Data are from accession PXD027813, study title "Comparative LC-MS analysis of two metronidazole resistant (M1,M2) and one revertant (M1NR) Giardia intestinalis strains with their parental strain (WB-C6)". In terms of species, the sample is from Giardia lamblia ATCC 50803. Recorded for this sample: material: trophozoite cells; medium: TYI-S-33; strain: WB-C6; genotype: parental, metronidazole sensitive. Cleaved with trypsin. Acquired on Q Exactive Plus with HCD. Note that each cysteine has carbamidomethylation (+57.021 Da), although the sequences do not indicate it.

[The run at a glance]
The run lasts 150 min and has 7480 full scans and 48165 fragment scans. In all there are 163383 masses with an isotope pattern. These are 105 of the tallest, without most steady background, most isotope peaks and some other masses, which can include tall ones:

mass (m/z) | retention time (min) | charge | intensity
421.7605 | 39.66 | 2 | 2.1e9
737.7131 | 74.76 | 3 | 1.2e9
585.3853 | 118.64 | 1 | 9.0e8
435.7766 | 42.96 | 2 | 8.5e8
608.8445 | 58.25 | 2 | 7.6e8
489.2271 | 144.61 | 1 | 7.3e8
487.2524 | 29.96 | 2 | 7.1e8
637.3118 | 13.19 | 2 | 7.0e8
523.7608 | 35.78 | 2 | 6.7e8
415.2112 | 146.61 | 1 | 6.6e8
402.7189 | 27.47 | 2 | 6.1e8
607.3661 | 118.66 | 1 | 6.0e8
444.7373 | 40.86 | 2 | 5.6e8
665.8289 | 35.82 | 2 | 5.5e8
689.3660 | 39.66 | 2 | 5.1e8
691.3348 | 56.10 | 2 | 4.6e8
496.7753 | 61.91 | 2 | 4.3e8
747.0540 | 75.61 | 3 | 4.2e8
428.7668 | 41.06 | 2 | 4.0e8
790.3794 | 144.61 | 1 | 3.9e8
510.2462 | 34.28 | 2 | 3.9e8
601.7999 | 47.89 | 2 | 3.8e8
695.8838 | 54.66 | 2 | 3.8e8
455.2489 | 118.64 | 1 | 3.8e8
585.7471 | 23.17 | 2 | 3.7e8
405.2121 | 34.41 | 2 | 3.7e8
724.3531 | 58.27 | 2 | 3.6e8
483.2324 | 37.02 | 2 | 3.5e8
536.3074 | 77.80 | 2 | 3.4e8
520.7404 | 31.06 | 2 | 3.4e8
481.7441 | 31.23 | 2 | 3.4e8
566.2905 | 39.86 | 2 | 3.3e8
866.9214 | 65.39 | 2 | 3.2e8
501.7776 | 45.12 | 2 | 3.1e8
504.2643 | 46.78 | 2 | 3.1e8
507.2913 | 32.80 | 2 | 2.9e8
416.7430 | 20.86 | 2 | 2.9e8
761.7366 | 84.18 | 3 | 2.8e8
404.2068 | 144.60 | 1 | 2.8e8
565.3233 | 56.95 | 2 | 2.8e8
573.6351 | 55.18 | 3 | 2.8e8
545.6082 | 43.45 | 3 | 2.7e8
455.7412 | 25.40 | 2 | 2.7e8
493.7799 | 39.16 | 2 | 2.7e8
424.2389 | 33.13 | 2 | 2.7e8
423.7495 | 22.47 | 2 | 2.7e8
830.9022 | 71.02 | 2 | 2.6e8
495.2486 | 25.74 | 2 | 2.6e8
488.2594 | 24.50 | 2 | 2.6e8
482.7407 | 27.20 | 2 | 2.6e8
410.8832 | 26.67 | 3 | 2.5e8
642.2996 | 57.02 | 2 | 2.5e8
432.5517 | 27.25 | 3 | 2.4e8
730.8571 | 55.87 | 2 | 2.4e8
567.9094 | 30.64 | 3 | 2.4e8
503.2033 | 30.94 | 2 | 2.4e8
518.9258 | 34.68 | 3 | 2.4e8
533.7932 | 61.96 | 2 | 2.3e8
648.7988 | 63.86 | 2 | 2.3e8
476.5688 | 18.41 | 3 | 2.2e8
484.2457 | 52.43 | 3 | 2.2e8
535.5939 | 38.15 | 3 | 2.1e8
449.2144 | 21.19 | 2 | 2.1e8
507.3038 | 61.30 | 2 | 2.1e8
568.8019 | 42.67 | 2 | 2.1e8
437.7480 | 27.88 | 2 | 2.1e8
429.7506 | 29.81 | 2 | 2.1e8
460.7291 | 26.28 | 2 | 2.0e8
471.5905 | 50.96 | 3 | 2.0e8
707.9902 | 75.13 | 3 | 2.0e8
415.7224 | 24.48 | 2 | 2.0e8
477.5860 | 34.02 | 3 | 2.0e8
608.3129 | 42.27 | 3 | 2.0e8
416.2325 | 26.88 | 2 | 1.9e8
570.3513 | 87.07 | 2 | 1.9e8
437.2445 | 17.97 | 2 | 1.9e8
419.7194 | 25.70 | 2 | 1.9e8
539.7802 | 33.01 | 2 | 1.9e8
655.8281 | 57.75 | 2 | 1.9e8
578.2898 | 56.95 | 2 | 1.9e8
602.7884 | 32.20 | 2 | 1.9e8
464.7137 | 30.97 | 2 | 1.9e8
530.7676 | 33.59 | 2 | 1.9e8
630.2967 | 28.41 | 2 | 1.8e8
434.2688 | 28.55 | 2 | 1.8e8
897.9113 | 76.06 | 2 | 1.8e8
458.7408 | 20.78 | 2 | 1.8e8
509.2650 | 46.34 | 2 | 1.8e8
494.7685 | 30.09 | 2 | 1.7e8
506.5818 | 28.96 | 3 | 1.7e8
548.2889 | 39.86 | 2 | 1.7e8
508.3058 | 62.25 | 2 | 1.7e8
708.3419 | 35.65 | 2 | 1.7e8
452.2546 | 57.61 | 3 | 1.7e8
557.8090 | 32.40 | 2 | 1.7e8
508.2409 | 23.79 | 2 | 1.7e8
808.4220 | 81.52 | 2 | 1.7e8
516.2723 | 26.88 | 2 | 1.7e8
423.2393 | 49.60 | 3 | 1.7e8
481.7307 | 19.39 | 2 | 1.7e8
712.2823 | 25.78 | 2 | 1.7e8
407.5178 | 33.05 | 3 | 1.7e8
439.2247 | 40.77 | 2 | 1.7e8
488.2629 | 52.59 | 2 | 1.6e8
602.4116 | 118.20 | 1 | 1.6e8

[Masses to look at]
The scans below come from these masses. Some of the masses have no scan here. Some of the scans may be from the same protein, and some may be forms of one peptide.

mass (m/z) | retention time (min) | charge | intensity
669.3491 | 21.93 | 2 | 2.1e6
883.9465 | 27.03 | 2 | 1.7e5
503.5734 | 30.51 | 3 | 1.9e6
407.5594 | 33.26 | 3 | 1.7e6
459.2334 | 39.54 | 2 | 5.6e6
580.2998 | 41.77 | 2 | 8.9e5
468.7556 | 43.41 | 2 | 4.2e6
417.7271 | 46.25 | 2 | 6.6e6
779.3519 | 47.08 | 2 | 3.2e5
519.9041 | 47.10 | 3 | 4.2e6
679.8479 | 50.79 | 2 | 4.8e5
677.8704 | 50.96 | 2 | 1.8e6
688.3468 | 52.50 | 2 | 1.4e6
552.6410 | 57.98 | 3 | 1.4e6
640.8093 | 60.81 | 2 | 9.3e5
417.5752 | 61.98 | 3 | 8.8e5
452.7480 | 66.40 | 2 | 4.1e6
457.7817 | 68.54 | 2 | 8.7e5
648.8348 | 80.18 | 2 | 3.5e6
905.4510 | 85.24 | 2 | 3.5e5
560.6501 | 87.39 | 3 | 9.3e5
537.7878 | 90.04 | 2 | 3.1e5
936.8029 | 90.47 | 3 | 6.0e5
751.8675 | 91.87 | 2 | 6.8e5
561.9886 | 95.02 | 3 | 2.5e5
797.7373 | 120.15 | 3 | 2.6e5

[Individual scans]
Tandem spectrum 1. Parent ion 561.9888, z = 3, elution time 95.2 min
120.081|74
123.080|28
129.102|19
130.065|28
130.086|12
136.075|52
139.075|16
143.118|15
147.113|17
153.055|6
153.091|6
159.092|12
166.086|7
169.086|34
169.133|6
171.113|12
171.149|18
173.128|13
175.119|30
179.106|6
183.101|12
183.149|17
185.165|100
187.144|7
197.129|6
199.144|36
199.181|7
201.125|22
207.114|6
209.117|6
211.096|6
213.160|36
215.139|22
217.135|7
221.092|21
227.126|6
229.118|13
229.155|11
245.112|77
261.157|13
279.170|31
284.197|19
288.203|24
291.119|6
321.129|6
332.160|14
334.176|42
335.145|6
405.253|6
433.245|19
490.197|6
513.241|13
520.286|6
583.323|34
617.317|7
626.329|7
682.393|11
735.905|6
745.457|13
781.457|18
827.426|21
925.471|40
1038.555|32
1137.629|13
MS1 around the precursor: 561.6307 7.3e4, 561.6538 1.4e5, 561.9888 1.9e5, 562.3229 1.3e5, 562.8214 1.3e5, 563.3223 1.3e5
Fragment assignments:
- y1+ +K, 147.11
- y2+ +N, 261.16
- y4+ +HD, 513.24
- y5+ +L, 626.33
- y8+ +GEL, 925.47
- y9+ +L, 1038.56
- y10+ +V, 1137.63
- y13++ +GYI, 735.91
- b2+ +IV, 213.16
- b4+ +GY, 433.25
- y1-H2O+, 129.10
- y1-NH3+, 130.09
- a2+, 185.17
- a4+, 405.25
- internal-GYI, 334.18
- Imm-Y, 136.08
Interpretation: IVGYIVLGELLHDNK selected as M+1
How sure: secure
Lower-ranked matches: none close

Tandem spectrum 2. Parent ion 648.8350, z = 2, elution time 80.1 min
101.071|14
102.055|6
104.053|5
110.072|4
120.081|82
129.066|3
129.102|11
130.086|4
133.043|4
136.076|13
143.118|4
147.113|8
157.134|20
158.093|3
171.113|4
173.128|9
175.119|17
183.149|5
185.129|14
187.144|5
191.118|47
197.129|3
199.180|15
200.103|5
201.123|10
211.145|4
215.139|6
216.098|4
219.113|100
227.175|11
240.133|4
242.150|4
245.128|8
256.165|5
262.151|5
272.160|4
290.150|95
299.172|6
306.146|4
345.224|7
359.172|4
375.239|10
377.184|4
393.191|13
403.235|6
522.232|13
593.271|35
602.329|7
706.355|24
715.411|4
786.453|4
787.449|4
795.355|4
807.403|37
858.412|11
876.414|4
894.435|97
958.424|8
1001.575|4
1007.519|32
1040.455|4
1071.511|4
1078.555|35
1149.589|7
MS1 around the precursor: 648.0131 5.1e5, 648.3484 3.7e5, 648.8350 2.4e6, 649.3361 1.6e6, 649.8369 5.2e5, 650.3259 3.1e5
Fragment assignments:
- y1+ +R, 175.12
- y2+ +S, 262.15
- y3+ +M, 393.19
- y4+ +E, 522.23
- y5+ +A, 593.27
- y6+ +L, 706.36
- y7+ +T, 807.40
- y8+ +S, 894.44
- y9+ +L, 1007.52
- y10+ +A, 1078.56
- y11+ +A, 1149.59
- b2+ +FA, 219.11
- b3+ +A, 290.15
- b4+ +L, 403.24
- y1-NH3+, 158.09
- y2-NH3+, 245.13
- a2+, 191.12
- a4+, 375.24
- internal-AL-CO, 157.13
- internal-LS-CO, 173.13
- internal-AL, 185.13
- internal-TL-CO, 187.14
- internal-TL-H2O, 197.13
- internal-LS, 201.12
- internal-TL, 215.14
- internal-AAL, 256.17
- internal-ALS, 272.16
- Imm-E, 102.06
- Imm-M, 104.05
- Imm-F, 120.08
Interpretation: FAALSTLAEMSR
How sure: uncertain
Lower-ranked matches: FAAISTLAEMSR (uncertain)

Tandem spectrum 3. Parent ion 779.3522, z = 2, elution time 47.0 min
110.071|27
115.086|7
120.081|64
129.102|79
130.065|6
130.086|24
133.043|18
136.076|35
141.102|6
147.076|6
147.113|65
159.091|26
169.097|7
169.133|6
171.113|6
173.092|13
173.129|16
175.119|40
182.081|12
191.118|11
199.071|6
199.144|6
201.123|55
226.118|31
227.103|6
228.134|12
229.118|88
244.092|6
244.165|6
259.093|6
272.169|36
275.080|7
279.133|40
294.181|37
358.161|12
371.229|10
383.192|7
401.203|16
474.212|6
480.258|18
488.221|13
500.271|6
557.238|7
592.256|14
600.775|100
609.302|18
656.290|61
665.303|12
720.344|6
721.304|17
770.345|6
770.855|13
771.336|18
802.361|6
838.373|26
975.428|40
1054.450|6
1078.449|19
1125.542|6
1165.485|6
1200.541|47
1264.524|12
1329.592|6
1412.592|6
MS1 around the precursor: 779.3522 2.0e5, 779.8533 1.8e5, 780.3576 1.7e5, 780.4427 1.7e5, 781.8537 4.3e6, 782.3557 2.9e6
Fragment assignments:
- y1+ +K, 147.11
- y2+ +F, 294.18
- y3+ +W, 480.26
- y4+ +E, 609.30
- y6+ +ND, 838.37
- y7+ +H, 975.43
- y7++, 488.22
- y9+ +PQ, 1200.54
- y9++, 600.78
- y10+ +E, 1329.59
- y10++, 665.30
- b2+ +VE, 229.12
- b3+ +E, 358.16
- b9+, 1078.45
- b10+ +W, 1264.52
- y1-H2O+, 129.10
- y1-NH3+, 130.09
- y9-NH3++, 592.26
- y10-H2O++, 656.29
- y11-NH3++, 721.30
- a2+, 201.12
- precursor-H2O++, 770.35
- internal-PQ, 226.12
- internal-EP, 227.10
- internal-EE, 259.09
- Imm-H, 110.07
- Imm-F, 120.08
- Imm-W, 159.09
Interpretation: VEEPQHNDEWFK
How sure: secure
Lower-ranked matches: none close

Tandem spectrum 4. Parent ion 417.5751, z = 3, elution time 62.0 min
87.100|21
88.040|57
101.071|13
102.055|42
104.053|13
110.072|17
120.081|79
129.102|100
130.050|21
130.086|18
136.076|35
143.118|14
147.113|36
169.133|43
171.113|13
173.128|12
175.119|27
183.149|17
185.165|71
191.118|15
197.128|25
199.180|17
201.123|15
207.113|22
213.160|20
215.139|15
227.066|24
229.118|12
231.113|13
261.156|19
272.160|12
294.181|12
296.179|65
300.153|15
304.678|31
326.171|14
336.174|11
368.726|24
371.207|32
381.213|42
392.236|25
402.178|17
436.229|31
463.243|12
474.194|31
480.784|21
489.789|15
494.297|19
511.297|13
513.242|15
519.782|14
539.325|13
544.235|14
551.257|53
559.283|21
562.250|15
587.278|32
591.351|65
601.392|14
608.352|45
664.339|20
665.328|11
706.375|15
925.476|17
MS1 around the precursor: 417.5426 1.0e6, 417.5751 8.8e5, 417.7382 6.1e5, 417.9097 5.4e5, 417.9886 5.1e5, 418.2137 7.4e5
Fragment assignments:
- y1+ +K, 147.11
- y2+ +N, 261.16
- y4+ +HD, 513.24
- y8+, 925.48
- y8++, 463.24
- y9++ +L, 519.78
- b2+ +IV, 213.16
- y1-H2O+, 129.10
- y1-NH3+, 130.09
- b5-H2O+, 494.30
- a2+, 185.17
- Imm-D, 88.04
- Imm-E, 102.06
- Imm-H, 110.07
Interpretation: IVLGELLHDNK
How sure: probable
Lower-ranked matches: none close

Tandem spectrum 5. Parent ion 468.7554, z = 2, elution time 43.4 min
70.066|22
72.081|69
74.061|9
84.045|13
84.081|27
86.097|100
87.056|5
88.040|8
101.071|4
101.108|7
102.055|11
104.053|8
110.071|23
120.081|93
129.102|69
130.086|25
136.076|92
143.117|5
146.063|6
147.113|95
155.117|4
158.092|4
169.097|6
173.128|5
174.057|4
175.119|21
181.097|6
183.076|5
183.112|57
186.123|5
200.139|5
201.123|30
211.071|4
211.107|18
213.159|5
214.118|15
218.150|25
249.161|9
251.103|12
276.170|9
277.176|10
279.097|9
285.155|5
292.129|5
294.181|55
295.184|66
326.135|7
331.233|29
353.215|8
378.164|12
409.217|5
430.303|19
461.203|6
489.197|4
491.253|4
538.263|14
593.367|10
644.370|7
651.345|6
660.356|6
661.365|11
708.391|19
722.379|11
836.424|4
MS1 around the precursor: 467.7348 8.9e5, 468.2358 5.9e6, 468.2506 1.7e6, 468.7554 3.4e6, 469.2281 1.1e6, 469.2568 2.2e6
Fragment assignments:
- y1+ +K, 147.11
- y2+ +A, 218.15
- y3+ +L, 331.23
- y4+ +V, 430.30
- y5+ +Y, 593.37
- y6+ +D, 708.39
- y1-H2O+, 129.10
- y1-NH3+, 130.09
- y2-H2O+, 200.14
- b2-H2O+, 211.11
- b3-H2O+, 326.14
- b4-H2O+, 489.20
- a1+, 102.06
- a2+, 201.12
- internal-VL, 213.16
- internal-DY-CO, 251.10
- internal-DY, 279.10
- internal-VDY, 378.16
- internal-DYVL, 491.25
- Imm-V, 72.08
- Imm-E-H2O, 84.05
- Imm-K-NH3, 84.08
- Imm-L/I, 86.10
- Imm-D, 88.04
- Imm-K, 101.11
- Imm-Y, 136.08
Interpretation: EVDYVLAK
How sure: secure
Lower-ranked matches: none close

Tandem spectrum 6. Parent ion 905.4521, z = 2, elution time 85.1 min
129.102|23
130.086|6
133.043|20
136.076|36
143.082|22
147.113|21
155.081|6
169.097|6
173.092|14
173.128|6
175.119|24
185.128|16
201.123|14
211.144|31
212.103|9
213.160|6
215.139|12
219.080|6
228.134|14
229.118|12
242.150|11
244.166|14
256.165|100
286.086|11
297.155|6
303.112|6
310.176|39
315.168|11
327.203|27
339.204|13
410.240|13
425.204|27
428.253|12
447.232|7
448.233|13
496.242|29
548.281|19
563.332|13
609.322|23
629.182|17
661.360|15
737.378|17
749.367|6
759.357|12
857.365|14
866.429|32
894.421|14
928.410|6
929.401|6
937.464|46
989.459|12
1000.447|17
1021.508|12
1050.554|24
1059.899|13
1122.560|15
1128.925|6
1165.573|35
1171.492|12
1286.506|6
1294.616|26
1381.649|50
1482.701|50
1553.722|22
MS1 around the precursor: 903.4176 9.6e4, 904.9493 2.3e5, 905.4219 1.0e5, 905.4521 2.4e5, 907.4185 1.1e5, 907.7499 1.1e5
Fragment assignments:
- y1+ +K, 147.11
- y2+ +Y, 310.18
- y3+ +D, 425.20
- y4+ +A, 496.24
- y5+ +L, 609.32
- y6+ +Q, 737.38
- y7+ +E, 866.43
- y8+ +A, 937.46
- y9+ +L, 1050.55
- y10+ +D, 1165.57
- y11+ +E, 1294.62
- y12+ +S, 1381.65
- y13+ +T, 1482.70
- y14+ +A, 1553.72
- b2+ +AA, 143.08
- b3+ +L, 256.17
- b4+ +A, 327.20
- b5+ +T, 428.25
- b8+ +SED, 759.36
- y1-H2O+, 129.10
- y1-NH3+, 130.09
- b5-H2O+, 410.24
- internal-AT-H2O, 155.08
- internal-AT, 173.09
- internal-AL, 185.13
- internal-DL-CO, 201.12
- internal-DL, 229.12
- internal-QL, 242.15
- Imm-Y, 136.08
Interpretation: AALATSEDLAEQLADYK selected as M+1
How sure: secure
Lower-ranked matches: none close

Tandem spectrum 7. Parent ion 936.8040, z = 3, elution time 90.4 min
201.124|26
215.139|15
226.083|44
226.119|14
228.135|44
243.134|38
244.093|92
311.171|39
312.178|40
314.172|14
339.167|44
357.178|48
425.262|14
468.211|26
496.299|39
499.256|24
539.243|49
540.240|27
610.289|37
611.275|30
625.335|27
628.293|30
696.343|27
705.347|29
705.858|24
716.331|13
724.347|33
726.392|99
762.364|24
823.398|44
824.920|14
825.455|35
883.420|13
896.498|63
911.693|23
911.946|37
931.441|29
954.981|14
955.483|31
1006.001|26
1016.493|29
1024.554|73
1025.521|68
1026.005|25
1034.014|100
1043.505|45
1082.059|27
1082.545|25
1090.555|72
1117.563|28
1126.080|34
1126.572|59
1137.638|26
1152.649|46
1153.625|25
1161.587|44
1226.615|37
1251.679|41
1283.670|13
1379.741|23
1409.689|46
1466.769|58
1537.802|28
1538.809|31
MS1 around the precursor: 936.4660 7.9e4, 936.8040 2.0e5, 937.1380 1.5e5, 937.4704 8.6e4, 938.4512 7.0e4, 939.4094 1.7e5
Fragment assignments:
- y2+ +HR, 312.18
- y3+ +L, 425.26
- y4+ +A, 496.30
- y5+ +E, 625.34
- y6+ +T, 726.39
- y7+ +V, 825.46
- y8+ +A, 896.50
- y9+ +Q, 1024.55
- y10+ +L, 1137.64
- y11+ +N, 1251.68
- y12+ +Q, 1379.74
- y13+ +S, 1466.77
- y14+ +A, 1537.80
- y17++ +QDQ, 954.98
- y19++ +GT, 1034.01
- y20++ +L, 1090.56
- y21++ +A, 1126.08
- y22++ +A, 1161.59
- b2+ +EN, 244.09
- b3+ +L, 357.18
- b6+ +EAA, 628.29
- y15-NH3++, 824.92
- y21-NH3++, 1117.56
- b2-H2O+, 226.08
- b3-H2O+, 339.17
- b4-H2O+, 468.21
- b5-H2O+, 539.24
- b6-H2O+, 610.29
- b7-NH3+, 724.35
- internal-VT, 201.12
- internal-LE-CO, 215.14
- internal-NL, 228.14
- internal-LE, 243.13
- internal-LEA, 314.17
- y17++ isotope, 955.48
- y21++ isotope, 1126.57
- y14+ isotope, 1538.81
Interpretation: ENLEAALGTQDQASQNLQAVTEALHR selected as M+1
How sure: secure
Lower-ranked matches: none close

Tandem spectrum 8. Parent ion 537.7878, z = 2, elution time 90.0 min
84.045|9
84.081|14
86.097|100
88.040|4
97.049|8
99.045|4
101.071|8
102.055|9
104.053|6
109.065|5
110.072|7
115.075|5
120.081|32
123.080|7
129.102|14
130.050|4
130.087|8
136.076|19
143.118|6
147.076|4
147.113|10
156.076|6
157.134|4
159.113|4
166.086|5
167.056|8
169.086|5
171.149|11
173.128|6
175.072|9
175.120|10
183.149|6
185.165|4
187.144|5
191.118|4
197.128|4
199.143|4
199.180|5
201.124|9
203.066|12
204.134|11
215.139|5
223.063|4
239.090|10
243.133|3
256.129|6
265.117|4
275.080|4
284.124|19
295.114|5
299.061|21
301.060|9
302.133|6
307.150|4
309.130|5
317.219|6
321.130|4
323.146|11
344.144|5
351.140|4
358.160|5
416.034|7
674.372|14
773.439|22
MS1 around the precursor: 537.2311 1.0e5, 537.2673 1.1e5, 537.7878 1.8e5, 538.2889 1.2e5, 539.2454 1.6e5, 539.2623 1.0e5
Fragment assignments:
- y1+ +K, 147.11
- y2+ +G, 204.13
- y3+ +L, 317.22
- y6+ +DEL, 674.37
- y7+ +V, 773.44
- b2+ +DS, 203.07
- b3+ +V, 302.13
- y1-H2O+, 129.10
- y1-NH3+, 130.09
- b3-H2O+, 284.12
- a1+, 88.04
- a2+, 175.07
- internal-VDE, 344.14
- internal-DEL, 358.16
- Imm-E-H2O, 84.05
- Imm-K-NH3, 84.08
- Imm-L/I, 86.10
- Imm-E, 102.06
Interpretation: DSVVDELLGK
How sure: secure
Lower-ranked matches: none close

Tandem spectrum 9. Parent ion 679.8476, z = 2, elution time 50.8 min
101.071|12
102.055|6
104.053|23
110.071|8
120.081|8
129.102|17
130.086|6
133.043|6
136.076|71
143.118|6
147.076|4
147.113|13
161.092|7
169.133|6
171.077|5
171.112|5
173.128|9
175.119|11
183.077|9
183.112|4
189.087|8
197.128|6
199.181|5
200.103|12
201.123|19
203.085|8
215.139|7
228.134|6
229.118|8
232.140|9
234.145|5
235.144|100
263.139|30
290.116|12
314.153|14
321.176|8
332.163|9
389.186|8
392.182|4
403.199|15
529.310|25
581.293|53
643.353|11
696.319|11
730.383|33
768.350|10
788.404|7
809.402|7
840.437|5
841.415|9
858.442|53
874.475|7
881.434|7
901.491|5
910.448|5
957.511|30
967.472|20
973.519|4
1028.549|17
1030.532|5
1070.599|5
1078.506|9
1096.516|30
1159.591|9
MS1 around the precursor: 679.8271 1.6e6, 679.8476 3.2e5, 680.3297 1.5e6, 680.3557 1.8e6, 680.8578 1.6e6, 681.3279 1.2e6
Fragment assignments:
- y1+ +K, 147.11
- y6+, 788.40
- y7+ +L, 901.49
- y8+ +E, 1030.53
- b2+ +AQ, 200.10
- y1-H2O+, 129.10
- y1-NH3+, 130.09
- b2-NH3+, 183.08
- Imm-Q, 101.07
- Imm-E, 102.06
Interpretation: AQQELNWNQVK selected as M+1
How sure: probable
Lower-ranked matches: none close

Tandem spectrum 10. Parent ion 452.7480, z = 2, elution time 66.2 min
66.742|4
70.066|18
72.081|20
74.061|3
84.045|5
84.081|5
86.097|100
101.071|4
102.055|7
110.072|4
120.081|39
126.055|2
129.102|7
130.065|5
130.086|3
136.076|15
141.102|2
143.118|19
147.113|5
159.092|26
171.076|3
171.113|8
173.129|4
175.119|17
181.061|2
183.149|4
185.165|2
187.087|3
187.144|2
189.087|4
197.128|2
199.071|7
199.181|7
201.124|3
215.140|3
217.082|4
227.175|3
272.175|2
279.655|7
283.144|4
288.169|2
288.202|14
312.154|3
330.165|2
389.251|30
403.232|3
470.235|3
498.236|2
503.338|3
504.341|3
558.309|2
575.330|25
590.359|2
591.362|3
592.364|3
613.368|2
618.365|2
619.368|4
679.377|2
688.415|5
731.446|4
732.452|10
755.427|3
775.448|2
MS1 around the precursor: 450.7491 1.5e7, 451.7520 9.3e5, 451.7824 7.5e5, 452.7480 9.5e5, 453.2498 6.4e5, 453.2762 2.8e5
Fragment assignments:
- y1+ +R, 175.12
- y2+ +L, 288.20
- y3+ +T, 389.25
- y4+ +W, 575.33
- y4++, 288.17
- y5+ +L, 688.42
- y6+ +S, 775.45
- b2+ +ES, 217.08
- b3+ +L, 330.17
- y4-NH3+, 558.31
- y4-NH3++, 279.66
- b2-H2O+, 199.07
- b3-H2O+, 312.15
- b4-H2O+, 498.24
- a1+, 102.06
- a2+, 189.09
- internal-SL-CO, 173.13
- internal-TL-CO, 187.14
- internal-TL-H2O, 197.13
- internal-SL, 201.12
- internal-TL, 215.14
- Imm-T, 74.06
- Imm-E-H2O, 84.05
- Imm-L/I, 86.10
- Imm-W, 159.09
Interpretation: ESLWTLR
How sure: secure
Lower-ranked matches: none close

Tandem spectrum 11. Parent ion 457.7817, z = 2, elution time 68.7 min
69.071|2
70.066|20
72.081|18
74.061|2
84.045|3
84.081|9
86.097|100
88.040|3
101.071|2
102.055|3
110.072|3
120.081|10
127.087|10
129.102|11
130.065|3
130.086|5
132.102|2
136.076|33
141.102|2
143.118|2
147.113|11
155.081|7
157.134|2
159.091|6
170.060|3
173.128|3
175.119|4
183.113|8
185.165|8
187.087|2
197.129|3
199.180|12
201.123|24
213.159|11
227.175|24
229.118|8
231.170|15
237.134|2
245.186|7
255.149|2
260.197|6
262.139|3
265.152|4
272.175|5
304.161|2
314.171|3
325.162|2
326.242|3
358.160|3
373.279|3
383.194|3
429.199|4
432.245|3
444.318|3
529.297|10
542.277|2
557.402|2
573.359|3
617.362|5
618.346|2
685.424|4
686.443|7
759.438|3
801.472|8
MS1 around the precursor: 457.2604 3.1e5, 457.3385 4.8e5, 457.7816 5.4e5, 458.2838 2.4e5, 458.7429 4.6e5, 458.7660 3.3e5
Fragment assignments:
- y1+ +K, 147.11
- y2+ +L, 260.20
- y3+ +I, 373.28
- y4+ +A, 444.32
- y5+ +L, 557.40
- y6+ +E, 686.44
- y7+ +D, 801.47
- b2+ +LD, 229.12
- b3+ +E, 358.16
- b5+ +LA, 542.28
- y1-H2O+, 129.10
- y1-NH3+, 130.09
- a2+, 201.12
- internal-ELA, 314.17
- internal-DELA, 429.20
- Imm-E-H2O, 84.05
- Imm-K-NH3, 84.08
- Imm-L/I, 86.10
- Imm-D, 88.04
- Imm-E, 102.06
Interpretation: LDELAILK
How sure: favoured
Lower-ranked matches: LDELALLK (outside chance)

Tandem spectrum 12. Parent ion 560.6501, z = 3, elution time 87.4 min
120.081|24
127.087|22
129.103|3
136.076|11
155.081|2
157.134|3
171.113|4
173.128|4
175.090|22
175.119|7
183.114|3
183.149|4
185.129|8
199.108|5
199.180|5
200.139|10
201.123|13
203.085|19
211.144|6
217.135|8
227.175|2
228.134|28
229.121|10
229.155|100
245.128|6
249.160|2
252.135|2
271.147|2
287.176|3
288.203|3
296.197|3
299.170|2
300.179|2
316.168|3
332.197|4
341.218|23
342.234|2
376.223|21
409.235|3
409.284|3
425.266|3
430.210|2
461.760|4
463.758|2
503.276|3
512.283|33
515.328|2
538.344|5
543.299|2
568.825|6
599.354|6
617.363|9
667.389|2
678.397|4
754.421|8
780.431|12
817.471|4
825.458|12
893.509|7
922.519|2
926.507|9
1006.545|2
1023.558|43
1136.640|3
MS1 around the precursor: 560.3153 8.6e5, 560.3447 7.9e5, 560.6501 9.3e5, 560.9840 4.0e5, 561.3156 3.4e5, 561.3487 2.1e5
Fragment assignments:
- y1+ +R, 175.12
- y2+ +L, 288.20
- y3+ +H, 425.27
- y4+ +L, 538.34
- y5+ +E, 667.39
- y6+ +S, 754.42
- y7+ +A, 825.46
- y8+ +T, 926.51
- y8++, 463.76
- y9+ +P, 1023.56
- y9++, 512.28
- y10+ +L, 1136.64
- y10++, 568.83
- b2+ +AM, 203.09
- b3+ +I, 316.17
- b4+ +N, 430.21
- b5+ +L, 543.30
- y9-H2O++, 503.28
- a2+, 175.09
- internal-INL, 341.22
Interpretation: AMINLLPTASELHLR selected as M+1
How sure: secure
Lower-ranked matches: none close

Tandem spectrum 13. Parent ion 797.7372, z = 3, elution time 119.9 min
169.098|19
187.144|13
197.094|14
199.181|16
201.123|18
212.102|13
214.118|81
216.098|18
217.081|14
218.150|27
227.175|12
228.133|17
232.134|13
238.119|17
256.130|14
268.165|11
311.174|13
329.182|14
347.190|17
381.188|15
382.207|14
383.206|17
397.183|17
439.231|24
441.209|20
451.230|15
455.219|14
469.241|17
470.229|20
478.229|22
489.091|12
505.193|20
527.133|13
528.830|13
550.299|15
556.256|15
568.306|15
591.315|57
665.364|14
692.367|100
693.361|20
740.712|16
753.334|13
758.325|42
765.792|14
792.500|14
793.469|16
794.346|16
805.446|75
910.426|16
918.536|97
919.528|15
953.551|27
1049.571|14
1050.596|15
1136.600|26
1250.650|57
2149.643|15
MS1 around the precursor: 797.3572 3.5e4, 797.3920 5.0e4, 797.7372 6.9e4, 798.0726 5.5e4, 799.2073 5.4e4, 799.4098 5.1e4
Fragment assignments:
- y2+ +AK, 218.15
- y3+ +E, 347.19
- y4+ +M, 478.23
- y5+ +L, 591.32
- y6+ +T, 692.37
- y7+ +I, 805.45
- y8+ +L, 918.54
- y9+ +M, 1049.57
- y10+ +S, 1136.60
- y11+ +N, 1250.65
- b2+ +VN, 214.12
- b3+ +P, 311.17
- b4+ +A, 382.21
- b5+ +S, 469.24
- b6+ +V, 568.31
- y2-NH3+, 201.12
- y3-H2O+, 329.18
- b2-NH3+, 197.09
- b5-H2O+, 451.23
- b6-H2O+, 550.30
- internal-PA, 169.10
- internal-LI-CO, 199.18
- internal-NP, 212.10
- internal-DT, 217.08
- internal-LI, 227.18
- internal-NI, 228.13
- internal-PAS-H2O, 238.12
- internal-PAS, 256.13
Interpretation: VNPASVDTENINSMLITLMEAK selected as M+1
How sure: secure
Lower-ranked matches: none close

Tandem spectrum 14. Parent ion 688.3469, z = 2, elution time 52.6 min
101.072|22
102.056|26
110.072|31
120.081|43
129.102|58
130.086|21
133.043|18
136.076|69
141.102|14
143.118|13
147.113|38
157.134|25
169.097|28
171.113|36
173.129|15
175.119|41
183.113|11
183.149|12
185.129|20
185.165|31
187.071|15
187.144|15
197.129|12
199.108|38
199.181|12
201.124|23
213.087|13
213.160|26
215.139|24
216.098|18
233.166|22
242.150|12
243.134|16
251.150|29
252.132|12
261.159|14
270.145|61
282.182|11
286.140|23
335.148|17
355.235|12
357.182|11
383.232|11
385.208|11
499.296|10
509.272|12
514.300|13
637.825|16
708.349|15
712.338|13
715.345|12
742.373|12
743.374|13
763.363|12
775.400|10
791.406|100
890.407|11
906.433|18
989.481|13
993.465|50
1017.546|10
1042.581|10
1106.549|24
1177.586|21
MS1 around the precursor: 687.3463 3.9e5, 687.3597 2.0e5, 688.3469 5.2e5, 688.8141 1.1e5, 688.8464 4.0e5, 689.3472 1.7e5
Fragment assignments:
- y1+ +R, 175.12
- y6+, 791.41
- y7+ +D, 906.43
- y8+ +S, 993.47
- y9+ +L, 1106.55
- y10+ +A, 1177.59
- y11++ +P, 637.83
- b2+ +TP, 199.11
- b3+ +A, 270.15
- b4+ +L, 383.23
- b3-H2O+, 252.13
- a2+, 171.11
- a3+, 242.15
- a4+, 355.24
- internal-PAL, 282.18
- Imm-E, 102.06
- Imm-Y, 136.08
Interpretation: TPALSDPNYIER
How sure: secure
Lower-ranked matches: none close

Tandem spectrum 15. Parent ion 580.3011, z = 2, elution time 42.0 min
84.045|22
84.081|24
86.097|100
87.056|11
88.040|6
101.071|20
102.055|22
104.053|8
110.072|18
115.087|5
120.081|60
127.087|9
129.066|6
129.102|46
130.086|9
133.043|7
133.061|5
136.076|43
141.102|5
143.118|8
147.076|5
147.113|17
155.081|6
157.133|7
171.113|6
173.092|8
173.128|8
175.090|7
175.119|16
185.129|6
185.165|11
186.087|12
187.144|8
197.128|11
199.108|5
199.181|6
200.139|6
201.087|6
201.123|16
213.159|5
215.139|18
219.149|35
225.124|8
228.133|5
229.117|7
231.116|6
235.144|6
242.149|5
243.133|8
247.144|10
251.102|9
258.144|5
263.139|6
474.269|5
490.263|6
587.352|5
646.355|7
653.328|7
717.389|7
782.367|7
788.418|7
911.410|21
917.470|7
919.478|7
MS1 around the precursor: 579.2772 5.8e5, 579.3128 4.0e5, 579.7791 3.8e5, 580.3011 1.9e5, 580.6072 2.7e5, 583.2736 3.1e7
Fragment assignments:
- y1+ +R, 175.12
- y5+, 646.36
- y6+ +A, 717.39
- y7+ +A, 788.42
- y8+ +E, 917.47
- b2+ +EL, 243.13
- b2-H2O+, 225.12
- a1+, 102.06
- a2+, 215.14
- Imm-E-H2O, 84.05
- Imm-L/I, 86.10
- Imm-Q, 101.07
Interpretation: ELEAALQTER
How sure: secure
Lower-ranked matches: none close

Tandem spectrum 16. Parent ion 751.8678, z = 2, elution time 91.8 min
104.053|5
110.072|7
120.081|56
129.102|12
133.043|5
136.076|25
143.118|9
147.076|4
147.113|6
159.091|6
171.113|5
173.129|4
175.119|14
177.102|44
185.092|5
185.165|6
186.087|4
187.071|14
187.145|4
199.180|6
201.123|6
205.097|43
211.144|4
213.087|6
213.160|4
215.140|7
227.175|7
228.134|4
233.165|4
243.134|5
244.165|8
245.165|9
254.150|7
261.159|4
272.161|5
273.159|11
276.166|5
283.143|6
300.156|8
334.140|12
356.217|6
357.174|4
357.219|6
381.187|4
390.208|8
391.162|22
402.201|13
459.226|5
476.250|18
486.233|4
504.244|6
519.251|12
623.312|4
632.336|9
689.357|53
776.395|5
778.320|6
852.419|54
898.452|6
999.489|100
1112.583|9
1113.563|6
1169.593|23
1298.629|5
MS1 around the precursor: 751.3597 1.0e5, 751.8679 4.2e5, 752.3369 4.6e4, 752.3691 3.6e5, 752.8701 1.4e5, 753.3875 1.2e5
Fragment assignments:
- y1+ +R, 175.12
- y2+ +T, 276.17
- y3+ +N, 390.21
- y4+ +E, 519.25
- y5+ +I, 632.34
- y6+ +G, 689.36
- y7+ +Y, 852.42
- y8+ +F, 999.49
- y9+ +I, 1112.58
- y10+ +G, 1169.59
- y11+ +E, 1298.63
- b2+ +GF, 205.10
- b3+ +E, 334.14
- b4+ +G, 391.16
- b5+ +I, 504.24
- b5-H2O+, 486.23
- a2+, 177.10
- a5+, 476.25
- internal-GI-CO, 143.12
- internal-GI, 171.11
- internal-EG, 187.07
- internal-IE-CO, 215.14
- internal-IF-CO, 233.17
- internal-IE, 243.13
- internal-IF, 261.16
- internal-EGI, 300.16
- internal-IEN, 357.17
- Imm-F, 120.08
- Imm-Y, 136.08
Interpretation: GFEGIFYGIENTR
How sure: secure
Lower-ranked matches: none close

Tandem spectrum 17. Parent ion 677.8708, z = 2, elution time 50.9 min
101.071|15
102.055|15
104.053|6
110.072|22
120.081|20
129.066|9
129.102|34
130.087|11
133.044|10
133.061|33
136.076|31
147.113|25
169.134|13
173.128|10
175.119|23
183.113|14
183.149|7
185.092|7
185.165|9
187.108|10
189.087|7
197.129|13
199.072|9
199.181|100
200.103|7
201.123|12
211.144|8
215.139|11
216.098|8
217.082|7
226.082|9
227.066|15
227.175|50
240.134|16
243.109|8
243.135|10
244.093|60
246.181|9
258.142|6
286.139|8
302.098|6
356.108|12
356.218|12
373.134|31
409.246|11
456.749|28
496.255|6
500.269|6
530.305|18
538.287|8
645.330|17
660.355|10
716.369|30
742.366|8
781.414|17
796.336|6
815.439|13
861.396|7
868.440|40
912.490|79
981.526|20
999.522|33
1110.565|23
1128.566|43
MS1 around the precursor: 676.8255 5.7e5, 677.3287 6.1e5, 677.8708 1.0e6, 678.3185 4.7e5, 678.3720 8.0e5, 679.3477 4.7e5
Fragment assignments:
- y1+ +R, 175.12
- y4+ +VQQ, 530.31
- y5+ +D, 645.33
- y6+ +A, 716.37
- y7+ +V, 815.44
- y8+ +P, 912.49
- y8++, 456.75
- y9+ +S, 999.52
- y9++, 500.27
- y10+ +E, 1128.57
- b2+ +LI, 227.18
- b3+ +E, 356.22
- y10-H2O+, 1110.57
- a2+, 199.18
- internal-PV-CO, 169.13
- internal-SP, 185.09
- internal-ES-CO, 189.09
- internal-PV, 197.13
- internal-ES-H2O, 199.07
- internal-IE-CO, 215.14
- internal-ES, 217.08
- internal-IE, 243.14
- internal-VAD, 286.14
- Imm-Q, 101.07
- Imm-E, 102.06
Interpretation: LIESPVADVQQR
How sure: secure
Lower-ranked matches: none close

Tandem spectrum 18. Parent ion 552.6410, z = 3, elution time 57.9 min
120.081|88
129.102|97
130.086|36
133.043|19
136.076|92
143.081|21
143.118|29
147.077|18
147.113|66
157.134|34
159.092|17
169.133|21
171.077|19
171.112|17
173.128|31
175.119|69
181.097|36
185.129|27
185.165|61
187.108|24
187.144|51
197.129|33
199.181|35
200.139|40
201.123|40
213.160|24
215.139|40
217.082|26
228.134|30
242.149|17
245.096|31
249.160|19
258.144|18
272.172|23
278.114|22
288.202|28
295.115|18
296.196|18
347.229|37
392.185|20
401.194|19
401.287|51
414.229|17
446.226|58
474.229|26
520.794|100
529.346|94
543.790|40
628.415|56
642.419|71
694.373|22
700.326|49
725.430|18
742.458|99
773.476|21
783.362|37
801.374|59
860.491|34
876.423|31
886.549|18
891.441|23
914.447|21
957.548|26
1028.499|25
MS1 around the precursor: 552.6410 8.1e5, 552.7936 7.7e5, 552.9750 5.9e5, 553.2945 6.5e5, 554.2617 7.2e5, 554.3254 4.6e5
Fragment assignments:
- y1+ +R, 175.12
- y2+ +L, 288.20
- y3+ +I, 401.29
- y4+ +Q, 529.35
- y5+ +V, 628.42
- y6+ +N, 742.46
- b4+, 474.23
- b6+ +PE, 700.33
- b7+ +T, 801.37
- b7++, 401.19
- b9+ +LN, 1028.50
- y6-NH3+, 725.43
- b7-H2O+, 783.36
- b7-H2O++, 392.19
Interpretation: TTRDPETLNVQILR
How sure: secure
Lower-ranked matches: none close

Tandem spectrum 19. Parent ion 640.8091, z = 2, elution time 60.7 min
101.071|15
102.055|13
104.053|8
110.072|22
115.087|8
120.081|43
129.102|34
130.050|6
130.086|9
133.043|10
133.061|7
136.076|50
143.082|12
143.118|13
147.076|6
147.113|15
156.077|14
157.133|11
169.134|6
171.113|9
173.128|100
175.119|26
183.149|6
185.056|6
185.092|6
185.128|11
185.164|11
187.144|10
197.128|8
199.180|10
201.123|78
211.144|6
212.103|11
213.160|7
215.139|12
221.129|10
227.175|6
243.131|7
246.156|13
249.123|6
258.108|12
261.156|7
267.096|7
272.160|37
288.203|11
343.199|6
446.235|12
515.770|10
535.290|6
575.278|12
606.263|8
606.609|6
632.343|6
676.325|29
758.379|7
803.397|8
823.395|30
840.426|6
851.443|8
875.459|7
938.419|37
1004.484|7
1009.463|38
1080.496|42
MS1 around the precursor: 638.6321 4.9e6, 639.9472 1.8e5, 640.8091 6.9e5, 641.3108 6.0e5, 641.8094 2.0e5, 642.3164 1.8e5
Fragment assignments:
- y1+ +R, 175.12
- y2+ +A, 246.16
- y4+ +AE, 446.24
- y5+ +E, 575.28
- y6+ +T, 676.33
- y7+ +F, 823.40
- y8+ +D, 938.42
- y9+ +A, 1009.46
- y10+ +A, 1080.50
- b2+ +SL, 201.12
- b3+ +A, 272.16
- b4+ +A, 343.20
- a2+, 173.13
- internal-AA-CO, 115.09
- internal-AA, 143.08
- internal-LA-CO, 157.13
- internal-LA, 185.13
- internal-FT-CO, 221.13
- internal-FT, 249.12
- internal-AAD, 258.11
- Imm-E, 102.06
- Imm-F, 120.08
Interpretation: SLAADFTEAEAR
How sure: secure
Lower-ranked matches: none close

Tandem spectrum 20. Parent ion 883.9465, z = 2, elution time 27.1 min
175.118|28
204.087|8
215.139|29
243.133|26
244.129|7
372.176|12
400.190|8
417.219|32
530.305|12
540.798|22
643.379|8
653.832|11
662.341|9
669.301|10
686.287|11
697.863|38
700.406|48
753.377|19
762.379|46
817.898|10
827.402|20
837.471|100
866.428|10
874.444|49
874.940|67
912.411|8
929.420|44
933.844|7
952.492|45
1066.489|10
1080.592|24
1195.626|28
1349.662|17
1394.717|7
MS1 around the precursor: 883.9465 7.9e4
Fragment assignments:
- y1+ +R, 175.12
- y3+ +NQ, 417.22
- y4+ +I, 530.31
- y5+ +L, 643.38
- y6+ +G, 700.41
- y7+ +H, 837.47
- y8+ +D, 952.49
- y9+ +K, 1080.59
- y9++, 540.80
- y10+ +D, 1195.63
- y11++ +Q, 662.34
- y12+ +A, 1394.72
- y12++, 697.86
- y13++ +E, 762.38
- b2+ +LE, 243.13
- b3+ +E, 372.18
- b6+ +AQD, 686.29
- b8+ +KD, 929.42
- b9+ +H, 1066.49
- b12+ +GLI, 1349.66
- y3-NH3+, 400.19
- y11-NH3++, 653.83
- y13-H2O++, 753.38
- y14-H2O++, 817.90
- a2+, 215.14
- precursor-H2O++, 874.44
- precursor-NH3++, 874.94
- internal-DK, 244.13
Interpretation: LEEAQDKDHGLINQR selected as M+1
How sure: secure
Lower-ranked matches: none close

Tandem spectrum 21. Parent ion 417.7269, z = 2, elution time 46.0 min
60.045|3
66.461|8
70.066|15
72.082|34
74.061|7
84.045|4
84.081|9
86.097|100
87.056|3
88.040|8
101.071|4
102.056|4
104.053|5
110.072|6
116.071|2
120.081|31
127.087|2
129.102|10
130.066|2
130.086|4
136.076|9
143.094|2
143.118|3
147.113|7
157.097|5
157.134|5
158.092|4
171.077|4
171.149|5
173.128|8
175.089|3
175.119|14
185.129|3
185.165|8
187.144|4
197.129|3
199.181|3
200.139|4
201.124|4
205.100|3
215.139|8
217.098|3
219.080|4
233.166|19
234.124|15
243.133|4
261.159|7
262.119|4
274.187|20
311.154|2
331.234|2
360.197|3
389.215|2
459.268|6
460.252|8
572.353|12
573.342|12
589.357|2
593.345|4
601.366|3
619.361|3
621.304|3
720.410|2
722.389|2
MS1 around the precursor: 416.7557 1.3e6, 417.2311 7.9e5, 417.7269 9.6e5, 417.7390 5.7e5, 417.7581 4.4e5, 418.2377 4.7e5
Fragment assignments:
- y1+ +R, 175.12
- y2+ +V, 274.19
- y3+ +D, 389.22
- y4+ +A, 460.25
- y5+ +I, 573.34
- y6+ +F, 720.41
- b2+ +NF, 262.12
- y1-NH3+, 158.09
- a1+, 87.06
- a2+, 234.12
- internal-IA-CO, 157.13
- internal-IA, 185.13
- internal-FI-CO, 233.17
- internal-FI, 261.16
- Imm-V, 72.08
- Imm-L/I, 86.10
- Imm-D, 88.04
- Imm-F, 120.08
Interpretation: NFIADVR
How sure: secure
Lower-ranked matches: none close

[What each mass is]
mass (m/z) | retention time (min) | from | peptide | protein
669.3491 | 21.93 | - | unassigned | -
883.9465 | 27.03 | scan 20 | LEEAQDKDHGLINQR selected as M+1 | Alpha adaptin (A8BAR6)
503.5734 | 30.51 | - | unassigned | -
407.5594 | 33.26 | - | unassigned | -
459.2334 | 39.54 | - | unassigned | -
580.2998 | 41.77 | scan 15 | ELEAALQTER | Uncharacterized protein (A0A644EZ17)
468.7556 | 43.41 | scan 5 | EVDYVLAK | Uncharacterized protein (A8B9P0)
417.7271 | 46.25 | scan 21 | NFIADVR | Alpha adaptin (A8BAR6)
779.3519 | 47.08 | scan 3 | VEEPQHNDEWFK | Uncharacterized protein (A8B9P0)
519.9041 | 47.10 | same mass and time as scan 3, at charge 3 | VEEPQHNDEWFK | Uncharacterized protein (A8B9P0)
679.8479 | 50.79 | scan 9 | AQQELNWNQVK selected as M+1 | Uncharacterized protein (A0A644EZ17)
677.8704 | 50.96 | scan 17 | LIESPVADVQQR | Alpha adaptin (A8BAR6)
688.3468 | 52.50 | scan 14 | TPALSDPNYIER | Uncharacterized protein (A8B9P0)
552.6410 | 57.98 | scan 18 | TTRDPETLNVQILR | Uncharacterized protein (A8B9P0)
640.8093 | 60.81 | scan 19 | SLAADFTEAEAR | Uncharacterized protein (A0A644EZ17)
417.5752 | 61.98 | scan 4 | IVLGELLHDNK | Alpha adaptin (A8BAR6)
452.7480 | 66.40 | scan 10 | ESLWTLR | Alpha adaptin (A8BAR6)
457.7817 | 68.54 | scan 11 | LDELAILK (I or L uncertain) | Uncharacterized protein (A0A644EZ17)
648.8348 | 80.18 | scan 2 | FAALSTLAEMSR (I or L uncertain) | Alpha adaptin (A8BAR6)
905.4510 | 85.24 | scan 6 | AALATSEDLAEQLADYK selected as M+1 | Uncharacterized protein (A0A644EZ17)
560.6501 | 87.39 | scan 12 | AMINLLPTASELHLR selected as M+1 | Alpha adaptin (A8BAR6)
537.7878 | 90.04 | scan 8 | DSVVDELLGK | Uncharacterized protein (A0A644EZ17)
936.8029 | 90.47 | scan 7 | ENLEAALGTQDQASQNLQAVTEALHR selected as M+1 | Uncharacterized protein (A0A644EZ17)
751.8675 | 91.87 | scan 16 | GFEGIFYGIENTR | Alpha adaptin (A8BAR6)
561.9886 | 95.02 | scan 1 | IVGYIVLGELLHDNK selected as M+1 | Alpha adaptin (A8BAR6)
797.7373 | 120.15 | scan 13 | VNPASVDTENINSMLITLMEAK selected as M+1 | Alpha adaptin (A8BAR6)

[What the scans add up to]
- Scans 1, 2, 4, 10, 12, 13, 16, 17, 20 and 21: 10 peptides of Alpha adaptin (GL50803_0017304, A8BAR6). These scans cover residues 9-15, 85-99, 173-194, 266-280, 351-362, 457-478, 551-563 and 621-632 of its 783 residues.
- Scans 3, 5, 14 and 18: 4 peptides of Uncharacterized protein (GL50803_0010527, A8B9P0). These scans cover residues 121-134, 159-170, 202-213 and 241-248 of its 315 residues.
- Scans 6, 7, 8, 9, 11, 15 and 19: 7 peptides of Uncharacterized protein (GL50803_00104139, A0A644EZ17). These scans cover residues 32-57, 193-200, 626-636, 810-819, 829-840, 843-859 and 990-999 of its 1219 residues.